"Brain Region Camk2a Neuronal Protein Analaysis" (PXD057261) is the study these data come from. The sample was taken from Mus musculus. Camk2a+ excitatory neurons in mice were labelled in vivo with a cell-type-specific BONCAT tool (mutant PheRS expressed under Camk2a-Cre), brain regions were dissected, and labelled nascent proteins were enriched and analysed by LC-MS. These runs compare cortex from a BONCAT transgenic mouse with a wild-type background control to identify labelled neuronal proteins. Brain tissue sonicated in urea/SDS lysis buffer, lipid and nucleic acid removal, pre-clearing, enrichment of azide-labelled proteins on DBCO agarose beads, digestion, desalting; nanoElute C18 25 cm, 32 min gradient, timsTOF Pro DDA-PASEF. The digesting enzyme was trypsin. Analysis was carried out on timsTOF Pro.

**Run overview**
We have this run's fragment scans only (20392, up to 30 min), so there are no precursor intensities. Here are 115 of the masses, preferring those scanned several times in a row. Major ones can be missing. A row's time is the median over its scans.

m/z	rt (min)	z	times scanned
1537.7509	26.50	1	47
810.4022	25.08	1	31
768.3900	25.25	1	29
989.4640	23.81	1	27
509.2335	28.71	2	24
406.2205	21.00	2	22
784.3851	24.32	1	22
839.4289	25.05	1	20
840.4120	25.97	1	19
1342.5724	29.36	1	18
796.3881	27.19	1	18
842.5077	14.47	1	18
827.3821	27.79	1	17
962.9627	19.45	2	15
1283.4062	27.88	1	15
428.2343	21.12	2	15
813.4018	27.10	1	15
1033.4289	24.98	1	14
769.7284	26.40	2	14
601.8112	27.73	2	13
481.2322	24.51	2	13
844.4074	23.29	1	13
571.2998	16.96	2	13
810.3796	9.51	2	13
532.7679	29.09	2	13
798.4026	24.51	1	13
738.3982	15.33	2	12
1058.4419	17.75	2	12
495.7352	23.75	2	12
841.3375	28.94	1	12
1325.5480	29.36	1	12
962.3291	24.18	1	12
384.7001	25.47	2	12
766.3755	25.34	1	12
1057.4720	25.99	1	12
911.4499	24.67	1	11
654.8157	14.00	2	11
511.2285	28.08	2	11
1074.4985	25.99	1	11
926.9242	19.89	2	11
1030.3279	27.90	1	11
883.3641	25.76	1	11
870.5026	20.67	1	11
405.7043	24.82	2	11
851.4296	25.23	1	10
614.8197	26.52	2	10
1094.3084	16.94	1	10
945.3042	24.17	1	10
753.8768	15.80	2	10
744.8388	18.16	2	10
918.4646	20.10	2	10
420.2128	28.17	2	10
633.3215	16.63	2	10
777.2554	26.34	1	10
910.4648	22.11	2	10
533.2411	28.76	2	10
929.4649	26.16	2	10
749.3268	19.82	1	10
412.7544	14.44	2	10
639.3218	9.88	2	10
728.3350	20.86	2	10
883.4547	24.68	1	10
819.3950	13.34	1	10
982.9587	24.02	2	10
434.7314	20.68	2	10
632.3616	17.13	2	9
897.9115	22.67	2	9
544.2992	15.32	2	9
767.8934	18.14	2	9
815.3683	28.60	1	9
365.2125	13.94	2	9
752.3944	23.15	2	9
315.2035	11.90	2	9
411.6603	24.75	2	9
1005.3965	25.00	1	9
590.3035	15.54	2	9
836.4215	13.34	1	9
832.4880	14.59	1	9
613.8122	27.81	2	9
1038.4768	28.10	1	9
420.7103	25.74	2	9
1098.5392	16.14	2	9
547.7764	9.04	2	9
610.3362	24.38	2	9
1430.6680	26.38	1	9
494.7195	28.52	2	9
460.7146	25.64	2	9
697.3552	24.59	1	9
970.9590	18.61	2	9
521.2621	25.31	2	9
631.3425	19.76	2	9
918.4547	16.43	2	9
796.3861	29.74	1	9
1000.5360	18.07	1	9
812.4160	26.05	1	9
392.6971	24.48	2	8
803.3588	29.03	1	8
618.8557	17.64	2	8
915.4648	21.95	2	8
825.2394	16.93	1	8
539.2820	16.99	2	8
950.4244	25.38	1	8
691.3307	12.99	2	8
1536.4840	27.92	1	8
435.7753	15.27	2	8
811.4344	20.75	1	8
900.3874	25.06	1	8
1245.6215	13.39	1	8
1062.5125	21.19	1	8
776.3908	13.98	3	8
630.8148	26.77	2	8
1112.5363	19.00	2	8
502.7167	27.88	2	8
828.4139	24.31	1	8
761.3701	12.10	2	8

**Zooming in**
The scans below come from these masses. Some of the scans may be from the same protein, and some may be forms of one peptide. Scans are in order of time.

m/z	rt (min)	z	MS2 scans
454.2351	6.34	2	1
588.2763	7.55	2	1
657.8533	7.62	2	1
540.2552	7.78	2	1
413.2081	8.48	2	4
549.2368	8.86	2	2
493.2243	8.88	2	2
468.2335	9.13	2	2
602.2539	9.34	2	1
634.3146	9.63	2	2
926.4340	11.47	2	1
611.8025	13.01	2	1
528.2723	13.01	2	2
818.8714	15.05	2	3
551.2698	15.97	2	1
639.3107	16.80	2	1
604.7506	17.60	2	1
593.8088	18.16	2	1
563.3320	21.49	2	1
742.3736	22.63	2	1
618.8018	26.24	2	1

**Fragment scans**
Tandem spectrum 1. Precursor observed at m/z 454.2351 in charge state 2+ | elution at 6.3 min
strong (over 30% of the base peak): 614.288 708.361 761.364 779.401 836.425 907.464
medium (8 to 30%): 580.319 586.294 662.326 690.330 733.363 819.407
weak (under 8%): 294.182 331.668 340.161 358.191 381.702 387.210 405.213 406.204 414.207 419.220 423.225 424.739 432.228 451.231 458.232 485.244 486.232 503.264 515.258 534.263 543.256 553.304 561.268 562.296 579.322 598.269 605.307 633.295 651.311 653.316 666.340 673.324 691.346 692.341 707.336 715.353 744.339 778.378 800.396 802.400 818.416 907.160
Peptide: AGAEREFK
Confidence: near certain
From: ADP/ATP translocase 2 (Slc25a5, P51881)
Fragment assignments: 836.425: y(7), 907.464: parent, 779.401: y(6), 708.361: y(5), 614.288: b(6), 761.364: b(7), 733.363: a(7), 819.407: y(7)-NH3, 586.294: a(6), 294.182: y(2), 818.416: y(7)-H2O, 691.346: y(5)-NH3, 485.244: b(5), 579.322: y(4), 405.213: y(3)-H2O, 486.232: internal AERE, 562.296: y(4)-NH3, 406.204: y(3)-NH3, 423.225: y(3), 414.207: internal GAER, 744.339: b(7)-NH3

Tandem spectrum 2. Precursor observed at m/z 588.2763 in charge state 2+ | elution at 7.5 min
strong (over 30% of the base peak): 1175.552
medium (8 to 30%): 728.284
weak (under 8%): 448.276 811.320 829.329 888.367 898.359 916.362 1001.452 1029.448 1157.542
Peptide: [Gln->pyro-Glu]-QSREEDTSLK
Confidence: very likely
From: Amino acid transporter heavy chain SLC3A2 (Slc3a2, P10852)
Fragment assignments: 1175.552: parent, 728.284: b(6), 916.362: b(8), 898.359: b(8)-H2O, 1001.452: a(9), 829.329: b(7), 1029.448: b(9), 888.367: a(8), 448.276: y(4), 811.320: b(7)-H2O

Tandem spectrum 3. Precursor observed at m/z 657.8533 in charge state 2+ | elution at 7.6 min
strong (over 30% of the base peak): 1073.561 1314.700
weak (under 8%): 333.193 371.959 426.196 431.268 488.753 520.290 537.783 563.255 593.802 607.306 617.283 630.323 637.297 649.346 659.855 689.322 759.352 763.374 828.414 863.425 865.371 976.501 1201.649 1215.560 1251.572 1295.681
Peptide: [Acetyl]-AKPLTDSERQK
Confidence: near certain
From: Glycogen phosphorylase, brain form (Pygb, Q8CI94)
Fragment assignments: 1314.700: parent, 1073.561: y(9), 1201.649: y(10), 863.425: y(7), 976.501: y(8), 649.346: parent-NH3++, 630.323: y(5)-NH3, 488.753: y(8)++, 431.268: y(3)

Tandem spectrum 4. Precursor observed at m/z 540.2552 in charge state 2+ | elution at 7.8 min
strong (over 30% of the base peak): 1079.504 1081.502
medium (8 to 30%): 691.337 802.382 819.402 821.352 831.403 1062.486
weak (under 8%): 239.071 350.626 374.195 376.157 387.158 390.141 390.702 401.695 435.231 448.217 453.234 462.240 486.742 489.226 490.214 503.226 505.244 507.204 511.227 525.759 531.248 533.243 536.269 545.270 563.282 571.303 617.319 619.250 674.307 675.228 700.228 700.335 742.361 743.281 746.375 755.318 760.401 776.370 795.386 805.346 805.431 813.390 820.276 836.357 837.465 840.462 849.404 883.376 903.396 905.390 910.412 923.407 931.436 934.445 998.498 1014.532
Peptide: no peptide assigned

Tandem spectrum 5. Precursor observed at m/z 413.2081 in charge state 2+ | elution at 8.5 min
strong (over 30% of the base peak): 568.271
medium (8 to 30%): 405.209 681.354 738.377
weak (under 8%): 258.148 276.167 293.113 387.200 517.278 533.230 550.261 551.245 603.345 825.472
Peptide: SGIYETR
Confidence: near certain
From: AP-2 complex subunit mu (Ap2m1, P84091)
Fragment assignments: 568.271: y(4), 681.354: y(5), 738.377: y(6), 405.209: y(3), 551.245: y(4)-NH3, 276.167: y(2), 387.200: y(3)-H2O, 550.261: y(4)-H2O, 293.113: internal YE, 258.148: b(3)

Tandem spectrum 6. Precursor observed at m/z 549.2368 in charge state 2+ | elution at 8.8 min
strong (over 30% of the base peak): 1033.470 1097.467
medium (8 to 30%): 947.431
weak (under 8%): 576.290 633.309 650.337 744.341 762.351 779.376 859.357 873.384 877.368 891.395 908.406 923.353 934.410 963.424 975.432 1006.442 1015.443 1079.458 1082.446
Peptide: [Acetyl]-M[Oxidation]EEGFRDR
Confidence: very likely
From: Synaptic vesicle glycoprotein 2A (Sv2a, Q9JIS5)
Fragment assignments: 1097.467: parent, 633.309: y(5)-NH3, 891.395: y(7)-NH3, 762.351: y(6)-NH3, 779.376: y(6), 859.357: b(7)-CH4SO, 908.406: y(7), 650.337: y(5), 923.353: b(7), 576.290: y(4)-NH3

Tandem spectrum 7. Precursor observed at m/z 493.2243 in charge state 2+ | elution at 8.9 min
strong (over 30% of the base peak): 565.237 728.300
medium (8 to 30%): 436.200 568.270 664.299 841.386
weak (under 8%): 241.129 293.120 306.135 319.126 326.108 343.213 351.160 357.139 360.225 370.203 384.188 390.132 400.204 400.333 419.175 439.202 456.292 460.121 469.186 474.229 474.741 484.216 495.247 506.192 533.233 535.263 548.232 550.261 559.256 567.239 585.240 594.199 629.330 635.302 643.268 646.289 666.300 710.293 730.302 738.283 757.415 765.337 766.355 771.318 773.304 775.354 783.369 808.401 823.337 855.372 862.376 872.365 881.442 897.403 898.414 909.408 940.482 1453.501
Against scan 5, the neutral mass is about 160.03 Da heavier. Moved by the same mass: scan 5's y(2) to 436.200 (y(3) here), y(3) to 565.237 (y(4) here), y(4) to 728.300 (y(5) here), y(5) to 841.386 (y(6) here), y(6) to 898.414 (y(7) here).
Peptide: SGIYETRC[Carbamidomethyl]
Confidence: near certain
From: AP-2 complex subunit mu (Ap2m1, P84091)
Fragment assignments: 728.300: y(5), 565.237: y(4), 841.386: y(6), 436.200: y(3), 550.261: b(5), 898.414: y(7), 710.293: y(5)-H2O, 484.216: parent-H2O++, 419.175: y(3)-NH3

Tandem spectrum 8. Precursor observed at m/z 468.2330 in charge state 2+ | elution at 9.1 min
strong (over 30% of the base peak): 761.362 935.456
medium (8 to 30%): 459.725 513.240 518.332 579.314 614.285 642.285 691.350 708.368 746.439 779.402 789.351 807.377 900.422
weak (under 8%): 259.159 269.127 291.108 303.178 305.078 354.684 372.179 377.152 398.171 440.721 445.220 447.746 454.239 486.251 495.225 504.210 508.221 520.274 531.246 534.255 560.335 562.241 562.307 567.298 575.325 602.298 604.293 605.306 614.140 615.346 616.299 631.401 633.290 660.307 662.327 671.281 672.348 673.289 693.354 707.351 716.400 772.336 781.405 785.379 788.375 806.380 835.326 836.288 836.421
Against scan 1, the neutral mass is about 28.00 Da heavier. Recurring here: that scan's y(4), y(5), y(6) and y(7). Moved by the same mass: scan 1's b(5) to 513.240, b(6) to 642.285, b(7) to 789.351.
Peptide: [Formyl]-AGAEREFK
Confidence: very likely
From: ADP/ATP translocase 2 (Slc25a5, P51881)
Fragment assignments: 935.456: parent, 708.368: y(5), 642.285: b(6), 789.351: b(7), 691.350: y(5)-NH3, 614.285: a(6), 459.725: parent-NH3++, 513.240: b(5), 579.314: y(4), 779.402: y(6), 562.307: y(4)-NH3, 836.421: y(7), 354.684: y(5)++, 772.336: b(7)-NH3, 495.225: b(5)-H2O

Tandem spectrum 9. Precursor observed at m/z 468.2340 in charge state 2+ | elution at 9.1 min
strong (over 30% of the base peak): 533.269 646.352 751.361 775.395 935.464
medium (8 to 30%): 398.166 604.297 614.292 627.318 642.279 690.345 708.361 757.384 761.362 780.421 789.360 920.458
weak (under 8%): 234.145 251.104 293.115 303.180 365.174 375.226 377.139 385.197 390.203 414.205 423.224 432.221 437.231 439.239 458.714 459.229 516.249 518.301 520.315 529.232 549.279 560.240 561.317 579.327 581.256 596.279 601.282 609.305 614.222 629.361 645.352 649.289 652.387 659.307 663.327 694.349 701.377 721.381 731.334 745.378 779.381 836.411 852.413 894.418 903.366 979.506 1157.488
Peptide: [Formyl]-AGAEREFK
Confidence: long shot
From: ADP/ATP translocase 2 (Slc25a5, P51881), if the peptide is right
Fragment assignments: 642.279: b(6), 789.360: b(7), 690.345: y(5)-H2O, 708.361: y(5), 579.327: y(4), 836.411: y(7), 459.229: parent-H2O++, 423.224: y(3), 561.317: y(4)-H2O, 390.203: y(6)++

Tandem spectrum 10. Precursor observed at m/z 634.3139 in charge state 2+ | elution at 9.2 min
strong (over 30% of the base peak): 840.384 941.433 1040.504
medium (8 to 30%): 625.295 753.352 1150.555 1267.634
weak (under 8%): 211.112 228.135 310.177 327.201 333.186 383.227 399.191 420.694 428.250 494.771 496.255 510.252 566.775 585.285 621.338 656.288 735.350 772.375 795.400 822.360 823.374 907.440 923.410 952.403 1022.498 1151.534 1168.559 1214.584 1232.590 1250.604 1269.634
Peptide: VQVTSQEYSAR
Confidence: near certain
From: Contactin-1 (Cntn1, P12960)
Fragment assignments: 941.433: y(8), 1040.504: y(9), 840.384: y(7), 1150.555: y(10)-H2O, 753.352: y(6), 625.295: y(5), 1267.634: parent, 496.255: y(4), 1168.559: y(10), 228.135: b(2), 1151.534: y(10)-NH3, 327.201: b(3), 823.374: y(7)-NH3, 428.250: b(4), 333.186: y(3), 923.410: y(8)-H2O, 1022.498: b(9), 735.350: y(6)-H2O, 822.360: y(7)-H2O, 420.694: y(7)++, 772.375: b(7), 310.177: b(3)-NH3

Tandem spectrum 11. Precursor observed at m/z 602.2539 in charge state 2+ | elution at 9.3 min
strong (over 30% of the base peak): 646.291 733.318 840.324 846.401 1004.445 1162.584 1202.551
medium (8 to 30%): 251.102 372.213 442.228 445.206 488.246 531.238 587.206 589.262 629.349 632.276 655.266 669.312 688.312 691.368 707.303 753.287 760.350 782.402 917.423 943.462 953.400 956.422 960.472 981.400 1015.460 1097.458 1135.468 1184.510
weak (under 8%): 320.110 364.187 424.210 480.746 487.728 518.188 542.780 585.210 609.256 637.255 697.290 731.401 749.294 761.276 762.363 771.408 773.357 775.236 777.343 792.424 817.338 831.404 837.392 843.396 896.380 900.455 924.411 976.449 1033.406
Peptide: SYLSGM[Oxidation]P[Oxidation]EC[Carbamidomethyl]K
Confidence: toss-up
From: AP-2 complex subunit mu (Ap2m1, P84091), if the peptide is right
Fragment assignments: 840.324: y(7), 953.400: y(8), 753.287: y(6), 251.102: b(2), 655.266: b(6), 637.255: b(6)-H2O, 364.187: b(3)

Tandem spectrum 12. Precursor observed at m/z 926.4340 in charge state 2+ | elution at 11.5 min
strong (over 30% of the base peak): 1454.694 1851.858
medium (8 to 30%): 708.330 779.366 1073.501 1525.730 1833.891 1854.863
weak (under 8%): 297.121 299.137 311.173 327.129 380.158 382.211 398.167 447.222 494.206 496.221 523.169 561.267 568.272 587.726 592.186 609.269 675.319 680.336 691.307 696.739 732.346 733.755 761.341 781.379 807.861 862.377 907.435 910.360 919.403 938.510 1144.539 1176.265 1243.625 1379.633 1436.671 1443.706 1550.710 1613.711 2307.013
Peptide: TD[Dehydrated]GAAPNVAPSDVGGGGGTNR
Confidence: long shot
Also possible: T[Dehydrated]DGAAPNVAPSDVGGGGGTNR (long shot)
The site of the modification is ambiguous.
From: Contactin-1 (Cntn1, P12960), if the peptide is right
Fragment assignments (first sequence): 1851.858: parent, 1454.694: y(16), 1073.501: y(12), 779.366: b(9), 708.330: b(8), 1525.730: y(17), 1144.539: y(13), 680.336: a(8), 691.307: b(8)-NH3, 398.167: b(5), 561.267: y(6), 675.319: y(8), 609.269: b(7), 380.158: b(5)-H2O, 311.173: internal PNV, 1436.671: y(16)-H2O, 327.129: b(4), 382.211: internal APNV, 297.121: internal D[Dehydrated]GAA, 299.137: a(4), 1243.625: y(14)

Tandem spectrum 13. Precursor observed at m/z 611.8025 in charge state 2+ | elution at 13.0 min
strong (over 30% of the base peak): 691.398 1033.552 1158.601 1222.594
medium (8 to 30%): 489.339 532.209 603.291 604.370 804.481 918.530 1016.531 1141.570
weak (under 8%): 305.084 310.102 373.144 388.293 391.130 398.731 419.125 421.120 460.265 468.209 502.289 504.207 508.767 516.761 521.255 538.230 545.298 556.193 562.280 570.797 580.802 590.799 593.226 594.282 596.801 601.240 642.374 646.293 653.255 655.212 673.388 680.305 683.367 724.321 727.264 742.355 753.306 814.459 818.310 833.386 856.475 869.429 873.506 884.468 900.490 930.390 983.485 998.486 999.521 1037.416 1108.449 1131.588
Peptide: [Acetyl]-M[Oxidation]DNLSDTLKK
Confidence: near certain
From: Rap1 GTPase-GDP dissociation stimulator 1 (Rap1gds1, E9Q912)
Fragment assignments: 1222.594: parent, 1033.552: y(9), 691.398: y(6), 804.481: y(7), 918.530: y(8), 532.209: b(4), 489.339: y(4), 1016.531: y(9)-NH3, 603.291: parent-NH3++, 604.370: y(5), 419.125: b(3), 391.130: a(3), 930.390: b(8)-H2O, 601.240: b(5)-H2O, 305.084: b(2), 508.767: y(9)-NH3++, 673.388: y(6)-H2O, 388.293: y(3), 468.209: b(4)-CH4SO

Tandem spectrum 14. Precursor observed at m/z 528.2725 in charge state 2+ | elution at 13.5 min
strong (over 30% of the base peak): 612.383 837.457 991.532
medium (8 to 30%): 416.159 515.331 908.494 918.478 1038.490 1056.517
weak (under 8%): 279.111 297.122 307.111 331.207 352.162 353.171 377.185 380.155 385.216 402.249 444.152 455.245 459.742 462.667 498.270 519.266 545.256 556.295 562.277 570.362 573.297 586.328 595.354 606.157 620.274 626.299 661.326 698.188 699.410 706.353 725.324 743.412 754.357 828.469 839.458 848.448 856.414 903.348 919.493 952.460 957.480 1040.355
Peptide: M[Oxidation]AD[Dehydrated]GAPLAGVR
Confidence: very likely
From: Synaptic vesicle glycoprotein 2A (Sv2a, Q9JIS5)
Fragment assignments: 612.383: y(6), 837.457: y(9), 908.494: y(10), 416.159: a(5), 515.331: y(5), 331.207: y(3), 380.155: b(5)-CH4SO, 402.249: y(4), 444.152: b(5), 595.354: y(6)-NH3, 725.324: b(8), 385.216: y(4)-NH3, 661.326: b(8)-CH4SO, 519.266: parent-H2O++

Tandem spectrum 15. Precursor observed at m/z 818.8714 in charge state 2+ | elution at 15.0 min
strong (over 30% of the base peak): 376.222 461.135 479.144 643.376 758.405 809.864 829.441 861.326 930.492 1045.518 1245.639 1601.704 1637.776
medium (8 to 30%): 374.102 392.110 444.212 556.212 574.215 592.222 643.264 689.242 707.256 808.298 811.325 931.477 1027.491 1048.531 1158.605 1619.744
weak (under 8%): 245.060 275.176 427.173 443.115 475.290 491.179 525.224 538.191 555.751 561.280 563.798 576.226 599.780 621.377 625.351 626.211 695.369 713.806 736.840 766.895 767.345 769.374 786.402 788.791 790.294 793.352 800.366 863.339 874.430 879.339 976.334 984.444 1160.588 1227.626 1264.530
Peptide: [Formyl]-M[Oxidation]SESLDTADPAVTGAK
Confidence: likely
Also possible: M[Oxidation]S[Formyl]ESLDTADPAVTGAK (long shot)
The site of the modification is ambiguous.
From: Ras-related protein Rab-3A (Rab3a, P63011)
Fragment assignments (first sequence): 643.376: y(7), 1045.518: y(11), 930.492: y(10), 809.864: parent-H2O++, 758.405: y(8), 461.135: b(4)-H2O, 829.441: y(9), 861.326: b(8)-H2O, 376.222: y(4), 479.144: b(4), 1245.639: y(13), 707.256: b(6), 374.102: b(3)-H2O, 689.242: b(6)-H2O, 392.110: b(3), 574.215: b(5)-H2O, 1158.605: y(12), 808.298: b(7), 1027.491: y(11)-H2O, 592.222: b(5), 790.294: b(7)-H2O, 245.060: b(2)-H2O, 475.290: y(5), 1227.626: y(13)-H2O, 275.176: y(3), 879.339: b(8)

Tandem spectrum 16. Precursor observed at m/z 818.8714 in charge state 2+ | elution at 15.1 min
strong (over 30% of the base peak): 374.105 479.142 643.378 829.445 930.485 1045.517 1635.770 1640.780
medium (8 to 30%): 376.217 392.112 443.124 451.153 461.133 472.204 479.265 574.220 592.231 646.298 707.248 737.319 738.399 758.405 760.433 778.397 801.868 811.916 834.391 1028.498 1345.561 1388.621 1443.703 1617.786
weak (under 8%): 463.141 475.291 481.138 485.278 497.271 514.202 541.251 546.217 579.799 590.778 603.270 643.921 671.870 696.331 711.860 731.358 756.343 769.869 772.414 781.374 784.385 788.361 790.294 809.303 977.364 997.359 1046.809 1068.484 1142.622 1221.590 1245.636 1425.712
Peptide: [Formyl]-M[Oxidation]SESLDTADPAVTGAK
Confidence: very likely
From: Ras-related protein Rab-3A (Rab3a, P63011)
Fragment assignments: 1045.517: y(11), 930.485: y(10), 829.445: y(9), 643.378: y(7), 374.105: b(3)-H2O, 479.142: b(4), 461.133: b(4)-H2O, 758.405: y(8), 574.220: b(5)-H2O, 376.217: y(4), 392.112: b(3), 707.248: b(6), 1028.498: y(11)-NH3, 451.153: a(4), 1443.703: y(15)-H2O, 592.231: b(5), 475.291: y(5), 579.799: y(12)++, 497.271: internal PAVTGA, 731.358: y(15)++, 1245.636: y(13), 790.294: b(7)-H2O

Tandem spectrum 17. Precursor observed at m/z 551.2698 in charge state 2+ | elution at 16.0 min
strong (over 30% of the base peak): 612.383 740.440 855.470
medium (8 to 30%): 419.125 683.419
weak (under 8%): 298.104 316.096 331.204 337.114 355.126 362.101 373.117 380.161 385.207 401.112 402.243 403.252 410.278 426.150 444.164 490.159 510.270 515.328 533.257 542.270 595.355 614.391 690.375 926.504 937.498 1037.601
Compared with scan 14, the neutral mass is about 45.99 Da heavier. Recurring here: that scan's y(3), y(4), y(5) and y(6). Shifted by that mass: scan 14's b(5) to 490.159.
Peptide: [Formyl]-M[Oxidation]ADGAPLAGVR
Confidence: very likely
From: Synaptic vesicle glycoprotein 2A (Sv2a, Q9JIS5)
Fragment assignments: 612.383: y(6), 740.440: y(8), 855.470: y(9), 419.125: b(4), 683.419: y(7), 401.112: b(4)-H2O, 595.355: y(6)-NH3, 362.101: b(3), 515.328: y(5), 355.126: b(4)-CH4SO, 542.270: parent-H2O++, 926.504: y(10), 331.204: y(3), 490.159: b(5), 402.243: y(4), 298.104: b(3)-CH4SO

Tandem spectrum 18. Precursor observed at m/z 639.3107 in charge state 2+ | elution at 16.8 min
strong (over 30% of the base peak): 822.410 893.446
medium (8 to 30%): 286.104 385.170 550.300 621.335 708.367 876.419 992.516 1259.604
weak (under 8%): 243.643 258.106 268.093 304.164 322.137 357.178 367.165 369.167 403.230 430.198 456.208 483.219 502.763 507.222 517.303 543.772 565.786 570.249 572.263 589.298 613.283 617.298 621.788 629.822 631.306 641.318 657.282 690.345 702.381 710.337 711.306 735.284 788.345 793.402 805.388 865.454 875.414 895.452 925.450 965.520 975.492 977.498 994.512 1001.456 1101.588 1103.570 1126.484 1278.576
Peptide: no confident match

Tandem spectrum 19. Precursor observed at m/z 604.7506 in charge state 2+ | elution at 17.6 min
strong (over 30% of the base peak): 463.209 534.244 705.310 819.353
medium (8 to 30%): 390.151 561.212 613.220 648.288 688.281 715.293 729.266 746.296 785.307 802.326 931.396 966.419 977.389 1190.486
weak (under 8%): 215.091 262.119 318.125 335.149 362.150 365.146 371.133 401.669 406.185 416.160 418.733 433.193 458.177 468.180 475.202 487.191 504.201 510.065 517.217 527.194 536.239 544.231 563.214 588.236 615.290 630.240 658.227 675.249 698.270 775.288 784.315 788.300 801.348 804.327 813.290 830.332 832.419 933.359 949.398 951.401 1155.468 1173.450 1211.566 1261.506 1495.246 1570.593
Peptide: C[Pyro-carbamidomethyl]VFNGNAGAC[Carbamidomethyl]R
Confidence: likely
From: Synaptogyrin-3 (Syngr3, Q8R191), if the peptide is right
Fragment assignments: 705.310: y(7), 463.209: y(4), 819.353: y(8), 534.244: y(5), 648.288: y(6), 802.326: y(8)-NH3, 746.296: b(7), 785.307: b(8)-H2O, 561.212: b(5), 688.281: y(7)-NH3, 966.419: y(9), 390.151: b(3), 729.266: b(7)-NH3, 406.185: y(3), 475.202: y(9)-NH3++, 658.227: b(6)-NH3, 675.249: b(6), 335.149: y(2), 401.669: y(8)-NH3++, 517.217: y(5)-NH3, 318.125: y(2)-NH3, 362.150: a(3), 262.119: internal FN, 949.398: y(9)-NH3

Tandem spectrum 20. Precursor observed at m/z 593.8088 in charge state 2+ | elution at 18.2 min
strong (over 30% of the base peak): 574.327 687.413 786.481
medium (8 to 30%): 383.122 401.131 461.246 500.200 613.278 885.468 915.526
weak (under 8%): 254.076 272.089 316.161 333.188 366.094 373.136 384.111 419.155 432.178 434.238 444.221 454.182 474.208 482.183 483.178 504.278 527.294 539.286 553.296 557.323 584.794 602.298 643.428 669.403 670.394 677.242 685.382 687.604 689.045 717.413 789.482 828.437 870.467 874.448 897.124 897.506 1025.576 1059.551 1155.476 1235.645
Peptide: [Formyl]-DQEVLLQTGR
Confidence: likely
From: Rap1 GTPase-GDP dissociation stimulator 1 (Rap1gds1, E9Q912), if the peptide is right
Fragment assignments: 687.413: y(6), 786.481: y(7), 574.327: y(5), 401.131: b(3), 500.200: b(4), 915.526: y(8), 461.246: y(4), 383.122: b(3)-H2O, 613.278: b(5), 670.394: y(6)-NH3, 272.089: b(2), 897.506: y(8)-H2O, 444.221: y(4)-NH3, 482.183: b(4)-H2O, 254.076: b(2)-H2O, 1025.576: y(9)-H2O, 333.188: y(3), 669.403: y(6)-H2O, 584.794: parent-H2O++, 373.136: a(3), 483.178: b(4)-NH3, 316.161: y(3)-NH3

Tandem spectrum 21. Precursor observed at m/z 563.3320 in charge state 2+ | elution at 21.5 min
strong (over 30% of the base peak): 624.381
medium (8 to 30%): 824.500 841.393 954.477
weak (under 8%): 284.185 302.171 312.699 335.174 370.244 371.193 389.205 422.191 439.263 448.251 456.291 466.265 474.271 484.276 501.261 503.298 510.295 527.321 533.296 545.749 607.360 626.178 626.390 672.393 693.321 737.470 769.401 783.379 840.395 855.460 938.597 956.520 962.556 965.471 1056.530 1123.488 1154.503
Peptide: TSLSLPAPAIR
Confidence: near certain
From: Phospholipid phosphatase 3 (Plpp3, Q99JY8)
Fragment assignments: 624.381: y(6), 824.500: y(8), 371.193: b(4)-H2O, 737.470: y(7), 439.263: y(4)-NH3, 484.276: b(5)-H2O, 456.291: y(4), 389.205: b(4), 607.360: y(6)-NH3, 510.295: y(5)-NH3, 527.321: y(5), 312.699: y(6)++, 302.171: b(3)

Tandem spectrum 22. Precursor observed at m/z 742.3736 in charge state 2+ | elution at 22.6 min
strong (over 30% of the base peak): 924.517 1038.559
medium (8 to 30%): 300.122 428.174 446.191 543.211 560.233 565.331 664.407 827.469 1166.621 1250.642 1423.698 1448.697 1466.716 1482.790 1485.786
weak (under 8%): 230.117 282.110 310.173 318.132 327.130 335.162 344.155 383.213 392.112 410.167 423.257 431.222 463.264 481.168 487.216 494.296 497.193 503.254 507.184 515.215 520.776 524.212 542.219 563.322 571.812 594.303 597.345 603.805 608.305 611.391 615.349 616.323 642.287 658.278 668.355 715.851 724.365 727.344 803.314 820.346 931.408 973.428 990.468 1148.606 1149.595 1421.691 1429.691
Peptide: [Formyl]-STTQNPYVAALYK
Confidence: likely
Also possible: ST[Formyl]TQNPYVAALYK (long shot); S[Formyl]TTQNPYVAALYK (long shot)
The site of the modification is ambiguous.
From: Phospholipid phosphatase 3 (Plpp3, Q99JY8)
Fragment assignments (first sequence): 924.517: y(8), 1038.559: y(9), 565.331: y(5), 827.469: y(7), 1166.621: y(10), 446.191: b(4), 543.211: b(5)-NH3, 560.233: b(5), 428.174: b(4)-H2O, 1250.642: y(11)-NH3, 300.122: b(3)-H2O, 664.407: y(6), 494.296: y(4), 310.173: y(2), 615.349: internal PYVAAL, 318.132: b(3), 803.314: b(7)-NH3, 423.257: y(3), 1149.595: y(10)-NH3, 990.468: b(9), 542.219: b(5)-H2O, 820.346: b(7), 973.428: b(9)-NH3, 344.155: internal TQN

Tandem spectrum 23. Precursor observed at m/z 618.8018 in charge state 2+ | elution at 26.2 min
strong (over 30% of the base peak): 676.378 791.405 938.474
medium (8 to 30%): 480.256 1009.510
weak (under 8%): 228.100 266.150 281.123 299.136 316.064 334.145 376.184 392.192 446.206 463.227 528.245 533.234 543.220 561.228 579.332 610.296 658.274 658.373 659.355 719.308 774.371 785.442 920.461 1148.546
Peptide: [Formyl]-AGAAFDPVSFAR
Confidence: likely
From: Synaptogyrin-3 (Syngr3, Q8R191), if the peptide is right
Fragment assignments: 676.378: y(6), 791.405: y(7), 938.474: y(8), 1009.510: y(9), 480.256: y(4), 299.136: b(4), 579.332: y(5), 228.100: b(3), 659.355: y(6)-NH3, 543.220: b(6)-H2O, 446.206: b(5), 463.227: y(4)-NH3, 610.296: parent-NH3++, 920.461: y(8)-H2O, 561.228: b(6), 658.373: y(6)-H2O, 533.234: a(6), 774.371: y(7)-NH3, 658.274: b(7), 281.123: b(4)-H2O

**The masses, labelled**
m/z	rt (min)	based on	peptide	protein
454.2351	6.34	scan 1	AGAEREFK	Slc25a5
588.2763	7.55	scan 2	[Gln->pyro-Glu]-QSREEDTSLK	Slc3a2
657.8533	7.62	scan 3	[Acetyl]-AKPLTDSERQK	Pygb
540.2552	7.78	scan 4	unassigned	-
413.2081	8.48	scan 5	SGIYETR	Ap2m1
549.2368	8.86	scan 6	[Acetyl]-M[Oxidation]EEGFRDR	Sv2a
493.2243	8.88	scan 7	SGIYETRC[Carbamidomethyl]	Ap2m1
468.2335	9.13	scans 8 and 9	[Formyl]-AGAEREFK	Slc25a5
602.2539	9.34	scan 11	SYLSGM[Oxidation]P[Oxidation]EC[Carbamidomethyl]K (only a guess)	Ap2m1, if the peptide is right
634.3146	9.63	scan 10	VQVTSQEYSAR	Cntn1
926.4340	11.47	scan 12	TD[Dehydrated]GAAPNVAPSDVGGGGGTNR (only a guess)	Cntn1, if the peptide is right
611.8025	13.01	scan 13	[Acetyl]-M[Oxidation]DNLSDTLKK	Rap1gds1
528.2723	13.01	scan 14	M[Oxidation]AD[Dehydrated]GAPLAGVR	Sv2a
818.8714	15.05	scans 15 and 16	[Formyl]-M[Oxidation]SESLDTADPAVTGAK	Rab3a
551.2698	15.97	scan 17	[Formyl]-M[Oxidation]ADGAPLAGVR	Sv2a
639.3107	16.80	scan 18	unassigned	-
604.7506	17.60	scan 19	C[Pyro-carbamidomethyl]VFNGNAGAC[Carbamidomethyl]R (uncertain)	Syngr3, if the peptide is right
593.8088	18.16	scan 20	[Formyl]-DQEVLLQTGR (uncertain)	Rap1gds1, if the peptide is right
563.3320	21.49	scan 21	TSLSLPAPAIR	Plpp3
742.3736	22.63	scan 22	[Formyl]-STTQNPYVAALYK (site uncertain)	Plpp3
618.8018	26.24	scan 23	[Formyl]-AGAAFDPVSFAR (uncertain)	Syngr3, if the peptide is right

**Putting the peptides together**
- Scans 5 and 7: 2 peptides of AP-2 complex subunit mu (Ap2m1, P84091). These scans cover residues 428-435 of its 435 residues. Scan 11 may belong here too.
- Scans 6, 14 and 17: 2 peptides of Synaptic vesicle glycoprotein 2A (Sv2a, Q9JIS5). These scans cover residues 1-8 and 113-123 of its 742 residues.
- Scans 21 and 22: 2 peptides of Phospholipid phosphatase 3 (Plpp3, Q99JY8). These scans cover residues 117-129 and 283-293 of its 312 residues.